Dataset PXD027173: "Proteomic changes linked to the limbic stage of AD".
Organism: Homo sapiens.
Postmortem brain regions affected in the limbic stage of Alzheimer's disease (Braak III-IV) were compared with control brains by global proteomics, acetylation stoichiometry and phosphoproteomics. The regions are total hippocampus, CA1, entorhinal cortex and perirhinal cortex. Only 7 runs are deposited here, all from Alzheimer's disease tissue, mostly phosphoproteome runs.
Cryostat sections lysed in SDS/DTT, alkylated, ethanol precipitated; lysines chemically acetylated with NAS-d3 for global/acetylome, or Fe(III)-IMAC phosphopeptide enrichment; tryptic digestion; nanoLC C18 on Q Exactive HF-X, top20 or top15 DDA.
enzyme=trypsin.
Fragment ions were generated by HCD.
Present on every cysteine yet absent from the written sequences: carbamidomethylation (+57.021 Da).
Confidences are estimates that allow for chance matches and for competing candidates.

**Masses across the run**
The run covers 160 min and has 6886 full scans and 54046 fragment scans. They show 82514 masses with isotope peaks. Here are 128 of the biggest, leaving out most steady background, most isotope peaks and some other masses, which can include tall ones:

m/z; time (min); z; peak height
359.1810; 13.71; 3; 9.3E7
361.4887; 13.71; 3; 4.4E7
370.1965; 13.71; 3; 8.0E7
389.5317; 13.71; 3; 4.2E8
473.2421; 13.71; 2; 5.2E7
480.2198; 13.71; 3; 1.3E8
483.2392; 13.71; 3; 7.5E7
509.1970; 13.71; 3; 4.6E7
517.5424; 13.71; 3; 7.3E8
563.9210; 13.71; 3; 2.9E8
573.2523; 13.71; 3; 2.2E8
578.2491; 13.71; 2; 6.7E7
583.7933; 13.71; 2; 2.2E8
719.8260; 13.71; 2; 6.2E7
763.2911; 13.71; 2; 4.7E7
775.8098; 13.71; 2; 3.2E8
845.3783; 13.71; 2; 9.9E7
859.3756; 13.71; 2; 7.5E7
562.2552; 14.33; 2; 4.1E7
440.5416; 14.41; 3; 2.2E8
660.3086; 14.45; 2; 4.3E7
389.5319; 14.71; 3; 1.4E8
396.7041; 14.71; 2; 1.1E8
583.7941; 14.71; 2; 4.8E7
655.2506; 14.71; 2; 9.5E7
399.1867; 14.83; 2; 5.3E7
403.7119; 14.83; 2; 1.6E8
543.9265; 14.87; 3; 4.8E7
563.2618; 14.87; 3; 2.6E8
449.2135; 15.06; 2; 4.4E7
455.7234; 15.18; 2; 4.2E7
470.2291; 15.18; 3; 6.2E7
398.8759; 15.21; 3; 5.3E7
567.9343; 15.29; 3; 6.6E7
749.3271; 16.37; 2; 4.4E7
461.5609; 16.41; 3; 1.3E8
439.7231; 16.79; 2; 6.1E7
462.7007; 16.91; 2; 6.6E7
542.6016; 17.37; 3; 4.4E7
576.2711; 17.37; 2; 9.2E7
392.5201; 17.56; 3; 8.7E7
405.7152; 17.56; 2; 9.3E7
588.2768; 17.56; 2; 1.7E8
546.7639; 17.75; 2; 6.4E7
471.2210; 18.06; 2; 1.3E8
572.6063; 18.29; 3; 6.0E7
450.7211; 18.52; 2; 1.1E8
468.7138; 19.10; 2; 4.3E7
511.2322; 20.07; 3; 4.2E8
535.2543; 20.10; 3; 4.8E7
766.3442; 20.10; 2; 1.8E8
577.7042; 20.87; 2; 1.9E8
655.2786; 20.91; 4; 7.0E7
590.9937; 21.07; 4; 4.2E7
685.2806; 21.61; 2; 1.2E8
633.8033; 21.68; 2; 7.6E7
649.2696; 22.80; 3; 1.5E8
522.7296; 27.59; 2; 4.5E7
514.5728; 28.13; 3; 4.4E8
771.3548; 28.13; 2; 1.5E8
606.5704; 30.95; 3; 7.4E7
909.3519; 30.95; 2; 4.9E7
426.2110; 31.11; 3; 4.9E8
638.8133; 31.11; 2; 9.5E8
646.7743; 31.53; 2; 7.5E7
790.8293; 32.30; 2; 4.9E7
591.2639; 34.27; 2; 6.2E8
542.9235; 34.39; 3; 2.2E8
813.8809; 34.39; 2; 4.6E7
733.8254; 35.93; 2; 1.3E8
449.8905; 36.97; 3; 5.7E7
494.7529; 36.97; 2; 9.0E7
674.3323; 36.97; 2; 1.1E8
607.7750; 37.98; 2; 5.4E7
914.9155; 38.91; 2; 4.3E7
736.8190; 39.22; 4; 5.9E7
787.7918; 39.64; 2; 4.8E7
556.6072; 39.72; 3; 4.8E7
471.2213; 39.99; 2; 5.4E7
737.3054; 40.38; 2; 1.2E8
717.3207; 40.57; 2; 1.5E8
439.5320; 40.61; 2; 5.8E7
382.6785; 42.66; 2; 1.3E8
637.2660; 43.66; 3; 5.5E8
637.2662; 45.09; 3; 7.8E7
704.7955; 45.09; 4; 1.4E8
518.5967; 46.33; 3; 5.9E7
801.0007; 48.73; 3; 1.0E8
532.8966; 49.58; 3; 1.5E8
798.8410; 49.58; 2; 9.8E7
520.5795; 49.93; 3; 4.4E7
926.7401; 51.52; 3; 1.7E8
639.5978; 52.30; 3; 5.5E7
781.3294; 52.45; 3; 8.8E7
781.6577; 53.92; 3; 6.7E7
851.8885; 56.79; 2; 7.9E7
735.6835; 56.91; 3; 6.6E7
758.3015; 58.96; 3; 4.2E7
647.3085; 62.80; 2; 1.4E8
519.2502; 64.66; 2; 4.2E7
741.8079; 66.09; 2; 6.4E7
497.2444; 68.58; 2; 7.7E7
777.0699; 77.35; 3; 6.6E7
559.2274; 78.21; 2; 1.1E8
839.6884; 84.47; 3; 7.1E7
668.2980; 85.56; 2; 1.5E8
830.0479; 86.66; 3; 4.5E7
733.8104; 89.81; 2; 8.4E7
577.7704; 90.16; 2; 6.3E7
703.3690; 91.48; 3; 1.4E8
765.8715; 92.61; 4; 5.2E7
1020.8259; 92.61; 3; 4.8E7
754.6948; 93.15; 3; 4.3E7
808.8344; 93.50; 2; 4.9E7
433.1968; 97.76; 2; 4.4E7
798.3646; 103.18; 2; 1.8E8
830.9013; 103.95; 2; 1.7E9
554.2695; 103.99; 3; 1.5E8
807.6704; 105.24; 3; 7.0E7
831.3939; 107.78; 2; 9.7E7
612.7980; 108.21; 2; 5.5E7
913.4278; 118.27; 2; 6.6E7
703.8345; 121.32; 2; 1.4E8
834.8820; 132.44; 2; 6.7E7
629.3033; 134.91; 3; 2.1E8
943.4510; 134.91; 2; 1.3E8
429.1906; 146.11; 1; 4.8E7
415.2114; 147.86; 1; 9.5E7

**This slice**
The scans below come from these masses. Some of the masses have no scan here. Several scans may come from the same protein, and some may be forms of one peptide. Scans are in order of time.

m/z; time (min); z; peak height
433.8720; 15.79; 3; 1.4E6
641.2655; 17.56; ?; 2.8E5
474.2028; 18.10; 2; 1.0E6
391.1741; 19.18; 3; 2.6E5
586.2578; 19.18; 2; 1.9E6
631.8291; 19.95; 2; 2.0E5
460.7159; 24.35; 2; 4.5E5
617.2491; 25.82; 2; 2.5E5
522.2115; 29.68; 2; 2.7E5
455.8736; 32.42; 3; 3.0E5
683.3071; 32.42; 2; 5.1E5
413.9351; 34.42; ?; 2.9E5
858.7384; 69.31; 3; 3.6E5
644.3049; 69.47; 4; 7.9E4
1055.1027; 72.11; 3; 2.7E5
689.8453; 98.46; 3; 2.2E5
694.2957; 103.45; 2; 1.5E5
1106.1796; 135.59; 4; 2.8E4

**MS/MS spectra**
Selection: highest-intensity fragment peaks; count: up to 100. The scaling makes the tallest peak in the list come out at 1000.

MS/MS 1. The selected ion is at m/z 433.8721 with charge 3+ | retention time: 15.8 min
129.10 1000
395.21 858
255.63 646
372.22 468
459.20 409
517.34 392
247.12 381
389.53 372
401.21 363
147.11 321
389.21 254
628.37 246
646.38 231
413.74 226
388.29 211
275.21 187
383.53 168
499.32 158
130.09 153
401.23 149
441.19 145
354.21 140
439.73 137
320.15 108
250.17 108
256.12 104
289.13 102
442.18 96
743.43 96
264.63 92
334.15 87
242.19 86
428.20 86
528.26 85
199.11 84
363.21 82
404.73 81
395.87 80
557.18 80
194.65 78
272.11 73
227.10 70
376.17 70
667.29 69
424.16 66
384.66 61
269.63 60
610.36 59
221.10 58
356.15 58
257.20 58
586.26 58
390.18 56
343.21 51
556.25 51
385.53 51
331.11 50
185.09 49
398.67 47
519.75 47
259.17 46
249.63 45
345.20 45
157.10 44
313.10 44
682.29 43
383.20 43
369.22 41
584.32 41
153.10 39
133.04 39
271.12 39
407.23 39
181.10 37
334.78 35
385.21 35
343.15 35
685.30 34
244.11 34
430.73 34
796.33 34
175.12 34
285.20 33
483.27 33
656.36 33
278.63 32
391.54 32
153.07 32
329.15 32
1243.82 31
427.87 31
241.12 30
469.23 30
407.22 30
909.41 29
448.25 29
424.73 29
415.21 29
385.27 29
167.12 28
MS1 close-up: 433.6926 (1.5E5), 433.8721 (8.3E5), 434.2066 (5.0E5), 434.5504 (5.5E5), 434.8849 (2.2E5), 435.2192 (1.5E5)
Peaks accounted for: 147.11 = y(1) | 275.21 = y(2) | 388.29 = y(3) | 194.65 = y(3) 2+ | 517.34 = y(4) | 259.17 = y(4) 2+ | 646.38 = y(5) | 743.43 = y(6) | 372.22 = y(6) 2+ | 586.26 = y(9) 2+ | 289.13 = b(2) | 376.17 = b(3) | 557.18 = b(4) | 129.10 = y(1)-H2O | 130.09 = y(1)-NH3 | 257.20 = y(2)-H2O | 499.32 = y(4)-H2O | 250.17 = y(4)-H2O 2+ | 628.37 = y(5)-H2O | 363.21 = y(6)-H2O 2+ | 413.74 = y(7)-H3PO4 2+ | 271.12 = b(2)-H2O | 272.11 = b(2)-NH3 | 459.20 = b(4)-H3PO4 | 556.25 = b(5)-H3PO4 | 278.63 = b(5)-H3PO4 2+ | 685.30 = b(6)-H3PO4 | 343.15 = b(6)-H3PO4 2+ | 528.26 = b(9)-H3PO4 2+ | 401.21 = parent-H3PO4 3+ | 427.87 = parent-H2O 3+ | 428.20 = parent-NH3 3+ | 356.15 = int. PEE | 469.23 = int. PEEI | 133.04 = imm C(cam)
Rank 1: KCST[Phospho]PEEIKK (98%)

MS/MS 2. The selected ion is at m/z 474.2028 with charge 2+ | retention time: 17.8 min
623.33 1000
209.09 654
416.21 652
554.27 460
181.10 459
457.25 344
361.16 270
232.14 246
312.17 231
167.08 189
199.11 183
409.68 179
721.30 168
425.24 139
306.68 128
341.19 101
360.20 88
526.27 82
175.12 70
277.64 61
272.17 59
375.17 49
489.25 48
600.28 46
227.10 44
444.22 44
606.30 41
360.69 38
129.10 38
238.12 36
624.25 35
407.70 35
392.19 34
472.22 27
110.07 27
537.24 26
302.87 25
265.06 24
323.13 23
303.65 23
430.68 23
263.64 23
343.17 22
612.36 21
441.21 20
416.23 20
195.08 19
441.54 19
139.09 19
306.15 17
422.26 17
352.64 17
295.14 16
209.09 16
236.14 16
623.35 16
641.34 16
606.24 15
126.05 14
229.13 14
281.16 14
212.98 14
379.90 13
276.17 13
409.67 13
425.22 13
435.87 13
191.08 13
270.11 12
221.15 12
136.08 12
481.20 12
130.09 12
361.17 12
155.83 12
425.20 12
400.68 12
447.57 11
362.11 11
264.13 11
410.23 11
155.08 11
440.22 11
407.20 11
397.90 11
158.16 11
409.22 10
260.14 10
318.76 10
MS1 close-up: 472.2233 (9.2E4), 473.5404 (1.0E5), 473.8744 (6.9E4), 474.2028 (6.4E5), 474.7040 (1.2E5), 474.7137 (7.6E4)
Peaks accounted for: 175.12 = y(1) | 232.14 = y(2) | 360.20 = y(3) | 457.25 = y(4) | 229.13 = y(4) 2+ | 624.25 = y(5) | 721.30 = y(6) | 361.16 = y(6) 2+ | 409.68 = y(7) 2+ | 227.10 = b(2) | 343.17 = y(3)-NH3 | 440.22 = y(4)-NH3 | 526.27 = y(5)-H3PO4 | 606.24 = y(5)-H2O | 263.64 = y(5)-H3PO4 2+ | 623.33 = y(6)-H3PO4 | 312.17 = y(6)-H3PO4 2+ | 352.64 = y(6)-NH3 2+ | 360.69 = y(7)-H3PO4 2+ | 400.68 = y(7)-H2O 2+ | 209.09 = b(2)-H2O | 306.15 = b(3)-H2O | 199.11 = a(2) | 265.06 = int. PS[Phospho] | 362.11 = int. PPS[Phospho]
Rank 1: EPPS[Phospho]PQGR (99%)

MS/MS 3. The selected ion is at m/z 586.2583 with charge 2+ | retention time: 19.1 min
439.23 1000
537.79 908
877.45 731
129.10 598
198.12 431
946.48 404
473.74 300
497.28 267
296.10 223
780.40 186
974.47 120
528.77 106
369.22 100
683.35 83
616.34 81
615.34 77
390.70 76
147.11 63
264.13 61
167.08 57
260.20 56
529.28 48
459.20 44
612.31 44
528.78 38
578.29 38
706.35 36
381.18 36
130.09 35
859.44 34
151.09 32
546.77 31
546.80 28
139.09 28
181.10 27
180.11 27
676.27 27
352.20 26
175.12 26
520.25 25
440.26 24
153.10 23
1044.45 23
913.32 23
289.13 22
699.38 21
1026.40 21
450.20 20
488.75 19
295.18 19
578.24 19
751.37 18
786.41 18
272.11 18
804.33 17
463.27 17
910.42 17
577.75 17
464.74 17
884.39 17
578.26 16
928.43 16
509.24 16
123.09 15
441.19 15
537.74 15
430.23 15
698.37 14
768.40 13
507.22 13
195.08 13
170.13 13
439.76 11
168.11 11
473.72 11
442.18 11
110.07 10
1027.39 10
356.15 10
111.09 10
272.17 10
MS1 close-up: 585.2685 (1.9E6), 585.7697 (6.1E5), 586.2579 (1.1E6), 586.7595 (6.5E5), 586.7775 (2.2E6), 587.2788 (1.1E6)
Relative to scan 1, the neutral mass is about 128.09 Da lighter. Shared peaks include scan 1's b(2) and y(1). Moved by the same mass: scan 1's y(3) to 260.20 (y(2) here), y(6) to 615.34 (y(5) here).
Peaks accounted for: 147.11 = y(1) | 260.20 = y(2) | 615.34 = y(5) | 289.13 = b(2) | 129.10 = y(1)-H2O | 130.09 = y(1)-NH3 | 698.37 = y(6)-H2O | 1026.40 = y(8)-NH3 | 272.11 = b(2)-NH3 | 459.20 = b(4)-H3PO4 | 577.75 = parent-NH3 2+
Rank 1: KCS[Phospho]TPEEIK (50%) / KCST[Phospho]PEEIK (40%)
The doubt is over which residue is modified.

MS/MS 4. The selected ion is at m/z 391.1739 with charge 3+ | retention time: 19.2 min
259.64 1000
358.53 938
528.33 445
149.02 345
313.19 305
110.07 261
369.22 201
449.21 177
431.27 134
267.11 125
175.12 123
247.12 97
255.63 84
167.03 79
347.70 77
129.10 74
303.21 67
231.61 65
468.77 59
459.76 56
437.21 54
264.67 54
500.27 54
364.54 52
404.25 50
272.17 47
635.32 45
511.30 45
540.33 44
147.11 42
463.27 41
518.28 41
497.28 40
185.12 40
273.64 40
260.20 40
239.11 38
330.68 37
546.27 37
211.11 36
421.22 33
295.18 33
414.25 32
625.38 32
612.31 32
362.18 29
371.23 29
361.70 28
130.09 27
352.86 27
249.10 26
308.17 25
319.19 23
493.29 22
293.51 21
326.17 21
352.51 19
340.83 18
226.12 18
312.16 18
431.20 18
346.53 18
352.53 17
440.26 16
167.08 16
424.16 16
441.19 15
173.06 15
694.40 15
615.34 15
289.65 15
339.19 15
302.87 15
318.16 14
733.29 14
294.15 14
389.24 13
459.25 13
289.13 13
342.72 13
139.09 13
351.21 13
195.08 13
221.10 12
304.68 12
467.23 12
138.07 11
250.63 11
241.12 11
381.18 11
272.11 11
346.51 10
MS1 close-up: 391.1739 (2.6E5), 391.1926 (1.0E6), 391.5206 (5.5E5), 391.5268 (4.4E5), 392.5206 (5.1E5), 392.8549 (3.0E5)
Compared with scan 1, the neutral mass is about 128.09 Da lighter. Shared peaks include scan 1's b(2) and y(1). Moved by the same mass, divided by the ion's charge: that scan's y(3) to 260.20 (y(2) here), y(4) to 389.24 (y(3) here), y(5) to 518.28 (y(4) here), y(6) to 615.34 (y(5) here), y(6) 2+ to 308.17 (y(5) 2+ here).
Peaks accounted for: 147.11 = y(1) | 260.20 = y(2) | 389.24 = y(3) | 518.28 = y(4) | 615.34 = y(5) | 308.17 = y(5) 2+ | 289.13 = b(2) | 129.10 = y(1)-H2O | 130.09 = y(1)-NH3 | 371.23 = y(3)-H2O | 500.27 = y(4)-H2O | 272.11 = b(2)-NH3
Rank 1: KCS[Phospho]TPEEIK (50%) / KCST[Phospho]PEEIK (45%)
The doubt is over which residue is modified.

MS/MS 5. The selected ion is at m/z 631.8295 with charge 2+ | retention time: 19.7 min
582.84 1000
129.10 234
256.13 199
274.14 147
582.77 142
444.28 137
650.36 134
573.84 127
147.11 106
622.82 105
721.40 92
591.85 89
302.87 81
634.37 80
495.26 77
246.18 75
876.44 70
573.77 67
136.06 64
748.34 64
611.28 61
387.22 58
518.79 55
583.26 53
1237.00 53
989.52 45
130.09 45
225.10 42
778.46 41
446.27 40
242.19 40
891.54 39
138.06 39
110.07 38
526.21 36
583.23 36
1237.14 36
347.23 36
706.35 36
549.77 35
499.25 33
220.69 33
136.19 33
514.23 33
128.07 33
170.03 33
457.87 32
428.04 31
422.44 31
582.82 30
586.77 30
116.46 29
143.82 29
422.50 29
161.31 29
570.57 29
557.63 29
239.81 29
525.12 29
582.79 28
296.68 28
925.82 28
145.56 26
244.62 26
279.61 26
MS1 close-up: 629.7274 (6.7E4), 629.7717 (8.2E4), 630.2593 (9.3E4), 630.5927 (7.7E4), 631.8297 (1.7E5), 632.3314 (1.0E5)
Peaks accounted for: 147.11 = y(1) | 246.18 = y(2) | 347.23 = y(3) | 444.28 = y(4) | 611.28 = y(5) | 748.34 = y(6) | 876.44 = y(7) | 989.52 = y(8) | 495.26 = y(8) 2+ | 274.14 = b(3) | 387.22 = b(4) | 129.10 = y(1)-H2O | 130.09 = y(1)-NH3 | 650.36 = y(6)-H3PO4 | 778.46 = y(7)-H3PO4 | 891.54 = y(8)-H3PO4 | 446.27 = y(8)-H3PO4 2+ | 256.13 = b(3)-H2O | 634.37 = b(6)-H2O | 721.40 = b(7)-H3PO4 | 549.77 = b(10)-H2O 2+ | 582.84 = parent-H3PO4 2+ | 622.82 = parent-H2O 2+ | 242.19 = int. IK | 110.07 = imm H
Rank 1: SSVIKHS[Phospho]PTVK (99%)

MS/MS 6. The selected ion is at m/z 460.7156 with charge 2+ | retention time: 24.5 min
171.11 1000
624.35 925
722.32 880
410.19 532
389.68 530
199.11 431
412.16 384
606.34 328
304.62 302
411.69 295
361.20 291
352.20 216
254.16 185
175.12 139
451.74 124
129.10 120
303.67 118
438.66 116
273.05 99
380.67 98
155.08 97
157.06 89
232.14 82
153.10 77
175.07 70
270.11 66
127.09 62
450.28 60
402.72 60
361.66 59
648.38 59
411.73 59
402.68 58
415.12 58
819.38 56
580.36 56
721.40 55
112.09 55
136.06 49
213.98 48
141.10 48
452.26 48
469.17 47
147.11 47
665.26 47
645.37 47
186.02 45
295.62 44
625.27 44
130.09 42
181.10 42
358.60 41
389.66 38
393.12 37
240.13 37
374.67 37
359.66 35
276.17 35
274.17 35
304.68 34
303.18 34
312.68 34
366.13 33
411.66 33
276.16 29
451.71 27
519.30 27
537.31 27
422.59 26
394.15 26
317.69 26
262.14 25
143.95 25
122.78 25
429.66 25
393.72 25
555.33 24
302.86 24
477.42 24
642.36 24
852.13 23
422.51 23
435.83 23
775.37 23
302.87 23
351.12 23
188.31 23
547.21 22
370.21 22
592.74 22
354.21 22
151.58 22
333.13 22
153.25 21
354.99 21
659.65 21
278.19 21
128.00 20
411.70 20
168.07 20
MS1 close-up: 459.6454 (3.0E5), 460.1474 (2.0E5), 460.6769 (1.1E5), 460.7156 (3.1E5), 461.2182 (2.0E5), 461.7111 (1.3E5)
Peaks accounted for: 273.05 = y(2) | 469.17 = y(4) | 625.27 = y(5) | 722.32 = y(6) | 361.66 = y(6) 2+ | 819.38 = y(7) | 410.19 = y(7) 2+ | 199.11 = b(2) | 452.26 = b(4) | 648.38 = b(6) | 175.07 = y(2)-H3PO4 | 304.62 = y(5)-NH3 2+ | 624.35 = y(6)-H3PO4 | 312.68 = y(6)-H3PO4 2+ | 721.40 = y(7)-H3PO4 | 361.20 = y(7)-H3PO4 2+ | 181.10 = b(2)-H2O | 171.11 = a(2) | 411.73 = parent-H3PO4 2+ | 451.71 = parent-H2O 2+ | 254.16 = int. PR | 450.28 = int. PRPV | 112.09 = imm R-NH3
Rank 1: TPPRPVS[Phospho]S (50%) / TPPRPVSS[Phospho] (50%)
The doubt is over which residue is modified.

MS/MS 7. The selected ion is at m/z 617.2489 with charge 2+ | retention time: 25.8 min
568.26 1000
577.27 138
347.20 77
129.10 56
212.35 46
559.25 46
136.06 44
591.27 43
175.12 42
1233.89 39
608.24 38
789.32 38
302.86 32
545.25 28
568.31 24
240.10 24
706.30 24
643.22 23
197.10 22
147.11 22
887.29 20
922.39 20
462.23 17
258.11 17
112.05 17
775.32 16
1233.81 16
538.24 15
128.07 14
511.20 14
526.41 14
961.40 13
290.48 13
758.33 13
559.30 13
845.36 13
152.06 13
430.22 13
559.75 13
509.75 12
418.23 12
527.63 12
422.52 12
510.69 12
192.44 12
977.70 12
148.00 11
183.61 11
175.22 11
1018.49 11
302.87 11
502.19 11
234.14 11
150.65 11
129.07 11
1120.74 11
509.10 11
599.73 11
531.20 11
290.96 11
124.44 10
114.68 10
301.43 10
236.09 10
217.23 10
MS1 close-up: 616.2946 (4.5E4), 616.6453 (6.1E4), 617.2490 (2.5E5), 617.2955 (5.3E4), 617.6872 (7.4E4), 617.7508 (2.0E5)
Peaks accounted for: 175.12 = y(1) | 347.20 = y(3) | 462.23 = y(4) | 591.27 = y(5) | 706.30 = y(6) | 510.69 = y(8) 2+ | 643.22 = b(5) | 887.29 = b(7) | 775.32 = y(7)-H3PO4 | 922.39 = y(8)-H3PO4 | 197.10 = b(2)-NH3 | 430.22 = b(4)-H3PO4 | 545.25 = b(5)-H3PO4 | 789.32 = b(7)-H3PO4 | 961.40 = b(9)-H3PO4 | 568.26 = parent-H3PO4 2+ | 608.24 = parent-H2O 2+
Rank 1: GRFS[Phospho]DEDATR (99%)

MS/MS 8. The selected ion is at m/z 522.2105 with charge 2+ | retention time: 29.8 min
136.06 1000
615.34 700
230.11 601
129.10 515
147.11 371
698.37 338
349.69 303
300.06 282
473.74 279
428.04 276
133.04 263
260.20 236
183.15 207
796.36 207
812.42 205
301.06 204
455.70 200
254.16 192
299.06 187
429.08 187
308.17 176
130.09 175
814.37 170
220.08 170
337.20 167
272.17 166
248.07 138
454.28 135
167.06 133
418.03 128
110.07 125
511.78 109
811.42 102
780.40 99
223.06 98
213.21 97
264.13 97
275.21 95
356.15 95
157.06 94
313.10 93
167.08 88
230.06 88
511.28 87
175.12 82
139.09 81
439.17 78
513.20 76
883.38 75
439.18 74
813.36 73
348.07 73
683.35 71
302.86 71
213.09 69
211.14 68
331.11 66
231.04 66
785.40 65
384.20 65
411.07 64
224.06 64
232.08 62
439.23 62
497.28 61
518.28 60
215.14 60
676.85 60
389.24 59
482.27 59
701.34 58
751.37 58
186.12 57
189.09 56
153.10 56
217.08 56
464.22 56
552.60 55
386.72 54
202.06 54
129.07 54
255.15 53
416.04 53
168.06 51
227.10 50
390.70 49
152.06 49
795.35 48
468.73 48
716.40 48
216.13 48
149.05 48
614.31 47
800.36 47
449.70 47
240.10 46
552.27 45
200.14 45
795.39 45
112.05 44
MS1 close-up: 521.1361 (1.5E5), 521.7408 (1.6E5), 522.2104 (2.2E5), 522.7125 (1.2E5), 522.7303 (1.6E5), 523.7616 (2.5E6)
Peaks accounted for: 147.11 = y(1) | 260.20 = y(2) | 389.24 = y(3) | 518.28 = y(4) | 615.34 = y(5) | 308.17 = y(5) 2+ | 796.36 = y(6) | 883.38 = y(7) | 248.07 = b(2) | 429.08 = b(3) | 129.10 = y(1)-H2O | 130.09 = y(1)-NH3 | 698.37 = y(6)-H3PO4 | 349.69 = y(6)-H3PO4 2+ | 785.40 = y(7)-H3PO4 | 230.06 = b(2)-H2O | 331.11 = b(3)-H3PO4 | 411.07 = b(3)-H2O | 133.04 = a(1) | 220.08 = a(2) | 513.20 = parent-H2O 2+ | 356.15 = int. PEE
Rank 1: CST[Phospho]PEEIK (98%)

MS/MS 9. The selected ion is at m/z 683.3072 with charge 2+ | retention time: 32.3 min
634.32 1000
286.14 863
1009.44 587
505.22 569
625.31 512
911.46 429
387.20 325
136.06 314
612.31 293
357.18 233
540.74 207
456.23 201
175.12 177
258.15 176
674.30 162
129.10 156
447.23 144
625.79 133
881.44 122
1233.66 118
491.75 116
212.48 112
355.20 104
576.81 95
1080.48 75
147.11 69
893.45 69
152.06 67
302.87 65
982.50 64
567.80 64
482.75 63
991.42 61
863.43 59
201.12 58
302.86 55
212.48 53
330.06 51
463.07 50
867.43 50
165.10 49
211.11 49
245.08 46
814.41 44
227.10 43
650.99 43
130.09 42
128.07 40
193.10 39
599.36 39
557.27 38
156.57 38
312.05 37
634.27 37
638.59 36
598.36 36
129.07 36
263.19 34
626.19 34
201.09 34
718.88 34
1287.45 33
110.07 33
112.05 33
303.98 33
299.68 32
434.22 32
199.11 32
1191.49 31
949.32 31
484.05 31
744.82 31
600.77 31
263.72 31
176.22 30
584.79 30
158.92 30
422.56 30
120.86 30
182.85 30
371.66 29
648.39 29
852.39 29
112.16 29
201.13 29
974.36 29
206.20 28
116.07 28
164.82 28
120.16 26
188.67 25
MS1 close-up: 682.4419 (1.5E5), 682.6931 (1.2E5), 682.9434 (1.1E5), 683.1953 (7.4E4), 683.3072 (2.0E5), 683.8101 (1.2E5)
Peaks accounted for: 175.12 = y(1) | 387.20 = y(3) | 1009.44 = y(8) | 505.22 = y(8) 2+ | 1080.48 = y(9) | 540.74 = y(9) 2+ | 625.79 = y(11) 2+ | 286.14 = b(3) | 357.18 = b(4) | 1191.49 = b(11) | 557.27 = y(5)-H3PO4 | 814.41 = y(7)-H3PO4 | 911.46 = y(8)-H3PO4 | 991.42 = y(8)-H2O | 456.23 = y(8)-H3PO4 2+ | 982.50 = y(9)-H3PO4 | 491.75 = y(9)-H3PO4 2+ | 576.81 = y(11)-H3PO4 2+ | 881.44 = b(9)-H3PO4 | 258.15 = a(3) | 634.32 = parent-H3PO4 2+ | 674.30 = parent-H2O 2+ | 199.11 = int. PE-CO | 227.10 = int. PE | 355.20 = int. PEK
Rank 1: DGLAPEKTS[Phospho]PDR (80%) / DGLAPEKT[Phospho]SPDR (20%)
The doubt is over which residue is modified.

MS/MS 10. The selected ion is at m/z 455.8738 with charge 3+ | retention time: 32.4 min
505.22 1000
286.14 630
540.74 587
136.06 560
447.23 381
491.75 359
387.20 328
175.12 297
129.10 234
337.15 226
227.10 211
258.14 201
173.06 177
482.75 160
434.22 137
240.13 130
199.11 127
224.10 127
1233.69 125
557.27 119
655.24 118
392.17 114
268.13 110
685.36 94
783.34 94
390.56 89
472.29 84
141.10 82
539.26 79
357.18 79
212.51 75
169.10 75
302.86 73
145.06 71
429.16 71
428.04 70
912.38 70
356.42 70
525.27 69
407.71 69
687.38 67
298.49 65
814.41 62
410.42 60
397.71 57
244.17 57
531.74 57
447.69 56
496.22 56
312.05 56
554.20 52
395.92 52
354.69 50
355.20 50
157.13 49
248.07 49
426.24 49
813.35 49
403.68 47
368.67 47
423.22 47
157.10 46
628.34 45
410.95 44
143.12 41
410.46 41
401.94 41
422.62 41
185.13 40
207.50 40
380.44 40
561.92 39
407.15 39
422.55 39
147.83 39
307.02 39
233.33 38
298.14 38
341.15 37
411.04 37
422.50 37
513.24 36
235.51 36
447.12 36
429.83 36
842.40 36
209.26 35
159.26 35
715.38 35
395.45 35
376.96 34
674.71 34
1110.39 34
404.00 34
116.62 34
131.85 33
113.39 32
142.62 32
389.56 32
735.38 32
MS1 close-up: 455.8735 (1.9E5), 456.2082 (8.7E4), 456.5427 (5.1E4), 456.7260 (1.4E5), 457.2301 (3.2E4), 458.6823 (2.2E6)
Peaks accounted for: 175.12 = y(1) | 387.20 = y(3) | 554.20 = y(4) | 655.24 = y(5) | 783.34 = y(6) | 392.17 = y(6) 2+ | 912.38 = y(7) | 505.22 = y(8) 2+ | 540.74 = y(9) 2+ | 173.06 = b(2) | 286.14 = b(3) | 357.18 = b(4) | 557.27 = y(5)-H3PO4 | 685.36 = y(6)-H3PO4 | 814.41 = y(7)-H3PO4 | 407.71 = y(7)-H3PO4 2+ | 447.69 = y(7)-H2O 2+ | 496.22 = y(8)-H2O 2+ | 491.75 = y(9)-H3PO4 2+ | 531.74 = y(9)-H2O 2+ | 268.13 = b(3)-H2O | 145.06 = a(2) | 258.14 = a(3) | 141.10 = int. AP-CO | 157.13 = int. LA-CO | 169.10 = int. AP | 185.13 = int. LA | 199.11 = int. PE-CO | 227.10 = int. PE | 298.14 = int. APE | 355.20 = int. PEK | 426.24 = int. APEK
Rank 1: DGLAPEKTS[Phospho]PDR (98%)

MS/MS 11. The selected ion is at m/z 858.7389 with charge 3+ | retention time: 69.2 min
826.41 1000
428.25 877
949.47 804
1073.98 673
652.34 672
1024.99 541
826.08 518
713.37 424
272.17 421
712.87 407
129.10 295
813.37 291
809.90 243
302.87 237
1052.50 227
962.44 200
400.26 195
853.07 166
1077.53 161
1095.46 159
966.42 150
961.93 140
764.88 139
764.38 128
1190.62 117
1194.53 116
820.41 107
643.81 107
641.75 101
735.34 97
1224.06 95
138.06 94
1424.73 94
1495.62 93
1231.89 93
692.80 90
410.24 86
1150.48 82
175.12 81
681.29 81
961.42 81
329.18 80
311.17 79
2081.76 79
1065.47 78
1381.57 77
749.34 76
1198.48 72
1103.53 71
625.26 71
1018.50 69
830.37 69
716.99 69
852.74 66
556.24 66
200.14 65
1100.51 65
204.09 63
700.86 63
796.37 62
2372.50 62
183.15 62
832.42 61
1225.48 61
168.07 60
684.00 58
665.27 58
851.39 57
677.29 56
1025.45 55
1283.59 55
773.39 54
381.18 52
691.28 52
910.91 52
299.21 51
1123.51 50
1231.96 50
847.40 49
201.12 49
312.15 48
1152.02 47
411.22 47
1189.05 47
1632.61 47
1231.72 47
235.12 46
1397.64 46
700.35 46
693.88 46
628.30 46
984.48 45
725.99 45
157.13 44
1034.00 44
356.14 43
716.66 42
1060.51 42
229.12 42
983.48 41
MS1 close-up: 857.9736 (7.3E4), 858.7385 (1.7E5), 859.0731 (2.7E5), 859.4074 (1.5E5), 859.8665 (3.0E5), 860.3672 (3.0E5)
Peaks accounted for: 175.12 = y(1) | 272.17 = y(2) | 652.34 = y(6) | 949.47 = y(9) | 1077.53 = y(10) | 1190.62 = y(11) | 1424.73 = y(13) | 712.87 = y(13) 2+ | 796.37 = y(14) 2+ | 910.91 = y(17) 2+ | 961.42 = y(18) 2+ | 1025.45 = y(20) 2+ | 1073.98 = y(21) 2+ | 1123.51 = y(22) 2+ | 200.14 = b(2) | 329.18 = b(3) | 428.25 = b(4) | 983.48 = b(11) | 1150.48 = b(12) | 692.80 = b(14) 2+ | 749.34 = b(15) 2+ | 813.37 = b(16) 2+ | 961.93 = b(19) 2+ | 1152.02 = b(23) 2+ | 1060.51 = y(10)-NH3 | 1024.99 = y(21)-H3PO4 2+ | 1065.47 = y(21)-NH3 2+ | 311.17 = b(3)-H2O | 312.15 = b(3)-NH3 | 410.24 = b(4)-H2O | 411.22 = b(4)-NH3 | 1052.50 = b(12)-H3PO4 | 643.81 = b(14)-H3PO4 2+ | 700.35 = b(15)-H3PO4 2+ | 764.38 = b(16)-H3PO4 2+ | 400.26 = a(4) | 826.08 = parent-H3PO4 3+ | 852.74 = parent-H2O 3+ | 853.07 = parent-NH3 3+ | 201.12 = int. EV-CO | 229.12 = int. EV | 235.12 = int. PH | 381.18 = int. EPPG | 700.86 = b(15)-H3PO4 2+ isotope | 713.37 = y(13) 2+ isotope | 764.88 = b(16)-H3PO4 2+ isotope | 826.41 = parent-H3PO4 3+ isotope | 962.44 = b(19) 2+ isotope | 984.48 = b(11) isotope
Rank 1: KAEVPGATGGDS[Phospho]PHLQPAEPPGEPR (99%)

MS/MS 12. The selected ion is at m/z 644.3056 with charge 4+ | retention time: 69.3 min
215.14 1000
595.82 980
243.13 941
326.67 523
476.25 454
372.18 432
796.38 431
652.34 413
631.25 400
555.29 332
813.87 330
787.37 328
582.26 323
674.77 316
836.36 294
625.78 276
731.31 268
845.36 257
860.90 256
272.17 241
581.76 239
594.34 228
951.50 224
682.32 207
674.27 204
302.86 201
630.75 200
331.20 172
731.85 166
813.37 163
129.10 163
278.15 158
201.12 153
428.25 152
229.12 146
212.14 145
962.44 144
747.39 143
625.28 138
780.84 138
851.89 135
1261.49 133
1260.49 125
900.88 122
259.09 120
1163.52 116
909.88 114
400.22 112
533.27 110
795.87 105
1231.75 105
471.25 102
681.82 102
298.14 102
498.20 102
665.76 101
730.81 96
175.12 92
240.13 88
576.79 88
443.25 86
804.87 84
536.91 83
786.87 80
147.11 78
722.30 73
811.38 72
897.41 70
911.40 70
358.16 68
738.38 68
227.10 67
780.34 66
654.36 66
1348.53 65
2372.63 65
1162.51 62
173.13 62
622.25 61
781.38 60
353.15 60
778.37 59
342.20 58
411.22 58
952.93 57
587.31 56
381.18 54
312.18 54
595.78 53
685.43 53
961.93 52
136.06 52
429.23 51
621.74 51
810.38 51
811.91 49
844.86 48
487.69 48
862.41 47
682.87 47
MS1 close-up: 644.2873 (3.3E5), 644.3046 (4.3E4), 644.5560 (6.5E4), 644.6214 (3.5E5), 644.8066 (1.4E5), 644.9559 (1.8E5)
The same neutral mass as scan 11, in a different charge state and at about the same time. Shared peaks include that scan's b(4), b(16) 2+, b(19) 2+, y(1), y(2) and y(6).
Peaks accounted for: 175.12 = y(1) | 272.17 = y(2) | 555.29 = y(5) | 278.15 = y(5) 2+ | 652.34 = y(6) | 326.67 = y(6) 2+ | 781.38 = y(7) | 595.82 = y(11) 2+ | 428.25 = b(4) | 813.37 = b(16) 2+ | 897.41 = b(18) 2+ | 961.93 = b(19) 2+ | 845.36 = y(15)-NH3 2+ | 411.22 = b(4)-NH3 | 952.93 = b(19)-H2O 2+ | 298.14 = int. PAE | 381.18 = int. EPPG
Rank 1: KAEVPGATGGDS[Phospho]PHLQPAEPPGEPR (85%)

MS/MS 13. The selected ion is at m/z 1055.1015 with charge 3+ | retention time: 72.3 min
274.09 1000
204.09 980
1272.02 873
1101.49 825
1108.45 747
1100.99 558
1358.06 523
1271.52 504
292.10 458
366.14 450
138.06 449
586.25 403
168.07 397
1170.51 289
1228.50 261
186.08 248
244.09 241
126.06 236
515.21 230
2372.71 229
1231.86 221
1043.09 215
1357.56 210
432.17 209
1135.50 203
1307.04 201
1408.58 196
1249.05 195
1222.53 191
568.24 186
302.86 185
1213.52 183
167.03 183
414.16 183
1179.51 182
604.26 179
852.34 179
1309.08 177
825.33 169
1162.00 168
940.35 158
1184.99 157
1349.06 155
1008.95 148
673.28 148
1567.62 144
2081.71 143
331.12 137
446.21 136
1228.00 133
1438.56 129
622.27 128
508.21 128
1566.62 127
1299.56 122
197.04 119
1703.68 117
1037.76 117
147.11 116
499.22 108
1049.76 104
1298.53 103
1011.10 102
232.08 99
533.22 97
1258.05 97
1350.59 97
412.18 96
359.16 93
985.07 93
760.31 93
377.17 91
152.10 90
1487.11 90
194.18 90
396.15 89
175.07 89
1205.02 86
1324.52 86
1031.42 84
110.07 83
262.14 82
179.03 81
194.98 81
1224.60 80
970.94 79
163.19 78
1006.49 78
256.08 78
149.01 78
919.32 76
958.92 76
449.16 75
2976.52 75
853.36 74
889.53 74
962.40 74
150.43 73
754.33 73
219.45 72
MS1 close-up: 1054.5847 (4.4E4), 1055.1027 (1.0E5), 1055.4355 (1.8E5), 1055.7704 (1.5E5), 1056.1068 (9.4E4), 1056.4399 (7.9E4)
Peaks accounted for: 147.11 = y(1) | 262.14 = y(2) | 377.17 = y(3) | 508.21 = y(4) | 825.33 = y(7) | 940.35 = y(8) | 1108.45 = y(10) | 1324.52 = y(12) | 1438.56 = y(13) | 1566.62 = y(15) | 1703.68 = y(16) | 852.34 = y(16) 2+ | 1008.95 = y(19) 2+ | 1100.99 = y(21) 2+ | 1228.00 = y(23) 2+ | 1271.52 = y(24) 2+ | 1307.04 = y(25) 2+ | 1357.56 = y(26) 2+ | 175.07 = b(2) | 622.27 = b(7) | 359.16 = y(3)-H2O | 1135.50 = y(22)-H3PO4 2+ | 1222.53 = y(24)-H3PO4 2+ | 1258.05 = y(25)-H3PO4 2+ | 1349.06 = y(26)-NH3 2+ | 244.09 = b(3)-H2O | 331.12 = b(4)-H2O | 432.17 = b(5)-H2O | 533.22 = b(6)-H2O | 604.26 = b(7)-H2O | 962.40 = b(11)-H3PO4 | 110.07 = imm H | 1101.49 = y(21) 2+ isotope | 1228.50 = y(23) 2+ isotope | 1272.02 = y(24) 2+ isotope | 1358.06 = y(26) 2+ isotope | 1567.62 = y(15) isotope
Rank 1: SSSSTTASSS[Phospho]PSTVIHGANSEPADSTEMDDK (98%)

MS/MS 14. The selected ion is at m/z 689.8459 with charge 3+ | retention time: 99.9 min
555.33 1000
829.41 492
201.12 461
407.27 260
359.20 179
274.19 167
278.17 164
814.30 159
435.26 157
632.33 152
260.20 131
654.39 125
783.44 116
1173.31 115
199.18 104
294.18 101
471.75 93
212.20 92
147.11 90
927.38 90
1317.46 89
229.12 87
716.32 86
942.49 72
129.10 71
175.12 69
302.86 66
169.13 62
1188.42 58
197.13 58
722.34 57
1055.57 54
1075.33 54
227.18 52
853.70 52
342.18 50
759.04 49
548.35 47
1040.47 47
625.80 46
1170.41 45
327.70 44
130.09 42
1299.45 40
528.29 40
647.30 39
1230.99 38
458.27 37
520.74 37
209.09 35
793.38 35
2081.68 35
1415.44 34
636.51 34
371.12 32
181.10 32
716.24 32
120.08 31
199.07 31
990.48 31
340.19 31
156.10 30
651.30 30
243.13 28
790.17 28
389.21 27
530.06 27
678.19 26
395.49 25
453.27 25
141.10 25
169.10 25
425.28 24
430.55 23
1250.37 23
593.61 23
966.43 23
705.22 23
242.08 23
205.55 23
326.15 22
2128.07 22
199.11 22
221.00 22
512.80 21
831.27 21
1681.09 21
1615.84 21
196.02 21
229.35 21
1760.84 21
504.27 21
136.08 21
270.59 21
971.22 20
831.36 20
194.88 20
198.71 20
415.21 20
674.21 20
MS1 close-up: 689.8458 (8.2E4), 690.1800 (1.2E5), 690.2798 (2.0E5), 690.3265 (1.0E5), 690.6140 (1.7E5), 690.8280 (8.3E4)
Peaks accounted for: no ion series assigned
Rank 1: no reliable match

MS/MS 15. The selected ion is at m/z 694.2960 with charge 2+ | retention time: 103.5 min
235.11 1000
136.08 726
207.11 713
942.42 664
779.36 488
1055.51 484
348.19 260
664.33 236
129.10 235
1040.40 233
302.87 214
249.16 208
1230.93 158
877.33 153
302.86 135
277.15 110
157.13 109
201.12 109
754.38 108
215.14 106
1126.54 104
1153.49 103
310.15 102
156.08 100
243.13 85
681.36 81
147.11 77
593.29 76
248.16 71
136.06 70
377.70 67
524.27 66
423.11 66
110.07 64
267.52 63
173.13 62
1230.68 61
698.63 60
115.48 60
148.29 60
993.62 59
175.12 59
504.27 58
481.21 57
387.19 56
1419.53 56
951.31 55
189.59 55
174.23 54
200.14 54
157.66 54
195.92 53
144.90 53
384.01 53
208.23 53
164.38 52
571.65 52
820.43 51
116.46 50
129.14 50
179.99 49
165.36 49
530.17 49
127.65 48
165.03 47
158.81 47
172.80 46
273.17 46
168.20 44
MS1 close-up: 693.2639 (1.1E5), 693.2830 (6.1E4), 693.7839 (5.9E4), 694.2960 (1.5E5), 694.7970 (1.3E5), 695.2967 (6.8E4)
Peaks accounted for: 147.11 = y(1) | 248.16 = y(2) | 524.27 = y(4) | 877.33 = y(7) | 1040.40 = y(8) | 1153.49 = y(9) | 235.11 = b(2) | 348.19 = b(3) | 129.10 = y(1)-H2O | 593.29 = y(5)-H3PO4 | 664.33 = y(6)-H3PO4 | 779.36 = y(7)-H3PO4 | 942.42 = y(8)-H3PO4 | 1055.51 = y(9)-H3PO4 | 1126.54 = y(10)-H3PO4 | 207.11 = a(2) | 249.16 = int. LY-CO | 277.15 = int. LY | 136.08 = imm Y
Rank 1: YALYDAS[Phospho]FETK (98%)

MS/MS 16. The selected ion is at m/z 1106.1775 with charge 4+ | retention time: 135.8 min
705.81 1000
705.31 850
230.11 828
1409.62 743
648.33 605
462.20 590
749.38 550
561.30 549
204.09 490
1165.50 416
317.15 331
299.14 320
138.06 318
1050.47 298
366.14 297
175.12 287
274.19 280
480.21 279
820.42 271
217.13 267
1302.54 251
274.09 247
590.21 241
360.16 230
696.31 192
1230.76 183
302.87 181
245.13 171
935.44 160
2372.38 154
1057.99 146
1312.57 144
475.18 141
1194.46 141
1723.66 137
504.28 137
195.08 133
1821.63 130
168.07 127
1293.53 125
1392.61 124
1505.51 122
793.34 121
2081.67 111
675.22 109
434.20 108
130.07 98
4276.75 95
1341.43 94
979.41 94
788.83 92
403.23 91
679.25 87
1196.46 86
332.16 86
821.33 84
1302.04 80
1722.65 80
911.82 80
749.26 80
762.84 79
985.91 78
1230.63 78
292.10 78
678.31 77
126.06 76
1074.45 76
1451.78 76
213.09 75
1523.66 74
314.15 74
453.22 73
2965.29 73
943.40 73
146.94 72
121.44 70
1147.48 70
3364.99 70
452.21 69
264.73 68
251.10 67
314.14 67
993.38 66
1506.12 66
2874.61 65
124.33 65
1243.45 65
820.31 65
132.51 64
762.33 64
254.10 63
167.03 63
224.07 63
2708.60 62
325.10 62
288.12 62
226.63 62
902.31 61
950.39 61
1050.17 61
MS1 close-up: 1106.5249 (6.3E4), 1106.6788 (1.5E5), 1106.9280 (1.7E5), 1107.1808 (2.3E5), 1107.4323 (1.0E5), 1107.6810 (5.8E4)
Peaks accounted for: 175.12 = y(1) | 274.19 = y(2) | 403.23 = y(3) | 504.28 = y(4) | 561.30 = y(5) | 648.33 = y(6) | 749.38 = y(7) | 820.42 = y(8) | 935.44 = y(9) | 1050.47 = y(10) | 1165.50 = y(11) | 1312.57 = y(12) | 1409.62 = y(13) | 705.31 = y(13) 2+ | 1523.66 = y(14) | 762.33 = y(14) 2+ | 230.11 = b(2) | 317.15 = b(3) | 480.21 = b(4) | 678.31 = b(6) | 793.34 = b(7) | 979.41 = b(8) | 1505.51 = b(12) | 1147.48 = y(11)-H2O | 696.31 = y(13)-H2O 2+ | 213.09 = b(2)-NH3 | 299.14 = b(3)-H2O | 462.20 = b(4)-H2O | 1722.65 = b(15)-H3PO4 | 452.21 = a(4) | 217.13 = int. PF-CO | 245.13 = int. PF | 251.10 = int. SY | 288.12 = int. TDA | 314.14 = int. PTD | 314.15 = int. PFS-H2O | 332.16 = int. PFS | 360.16 = int. PFD | 475.18 = int. PFDD | 590.21 = int. PFDDD | 705.81 = y(13) 2+ isotope | 762.84 = y(14) 2+ isotope | 1723.66 = b(15)-H3PO4 isotope
Rank 1: TQSYPTDWS[Phospho]DDESNNPFSSTDANGDSNPFDDDATSGTEVR (45%) / TQSYPTDWSDDES[Phospho]NNPFSSTDANGDSNPFDDDATSGTEVR (15%) / TQSYPTDWSDDESNNPFS[Phospho]STDANGDSNPFDDDATSGTEVR (15%) / TQSYPTDWSDDESNNPFSS[Phospho]TDANGDSNPFDDDATSGTEVR (15%)
The doubt is over which residue is modified.

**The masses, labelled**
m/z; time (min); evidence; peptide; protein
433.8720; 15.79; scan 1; KCST[Phospho]PEEIKK; DSTN
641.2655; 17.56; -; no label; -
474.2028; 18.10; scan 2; EPPS[Phospho]PQGR; MADD
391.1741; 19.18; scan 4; KCS[Phospho]TPEEIK (site uncertain); DSTN
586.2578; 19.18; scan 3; KCS[Phospho]TPEEIK (site uncertain); DSTN
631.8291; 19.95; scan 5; SSVIKHS[Phospho]PTVK; MADD
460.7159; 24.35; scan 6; TPPRPVS[Phospho]S (site uncertain); MADD
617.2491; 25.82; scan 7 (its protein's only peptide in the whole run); GRFS[Phospho]DEDATR; DCLK1 (or a close relative) (rests on one peptide)
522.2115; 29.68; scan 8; CST[Phospho]PEEIK; DSTN
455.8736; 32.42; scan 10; DGLAPEKTS[Phospho]PDR; RSRC2
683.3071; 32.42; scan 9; DGLAPEKTS[Phospho]PDR (site uncertain); RSRC2
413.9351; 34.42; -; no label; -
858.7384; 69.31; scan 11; KAEVPGATGGDS[Phospho]PHLQPAEPPGEPR; MYEF2
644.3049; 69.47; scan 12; KAEVPGATGGDS[Phospho]PHLQPAEPPGEPR; MYEF2
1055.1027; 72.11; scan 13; SSSSTTASSS[Phospho]PSTVIHGANSEPADSTEMDDK; MADD
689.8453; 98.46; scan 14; no label; -
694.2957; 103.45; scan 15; YALYDAS[Phospho]FETK; DSTN
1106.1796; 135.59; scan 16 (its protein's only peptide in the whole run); TQSYPTDWS[Phospho]DDESNNPFSSTDANGDSNPFDDDATSGTEVR (site uncertain); PACSIN2 (rests on one peptide)

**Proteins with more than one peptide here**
- Scans 1, 3, 4, 8 and 15: 4 peptides of Destrin (DSTN, P60981). These scans cover residues 22-31 and 82-92 of its 165 residues.
- Scans 2, 5, 6 and 13: 4 peptides of MAP kinase-activating death domain protein (MADD, Q8WXG6). These scans cover residues 700-730, 915-925, 927-934 and 1640-1647 of its 1647 residues.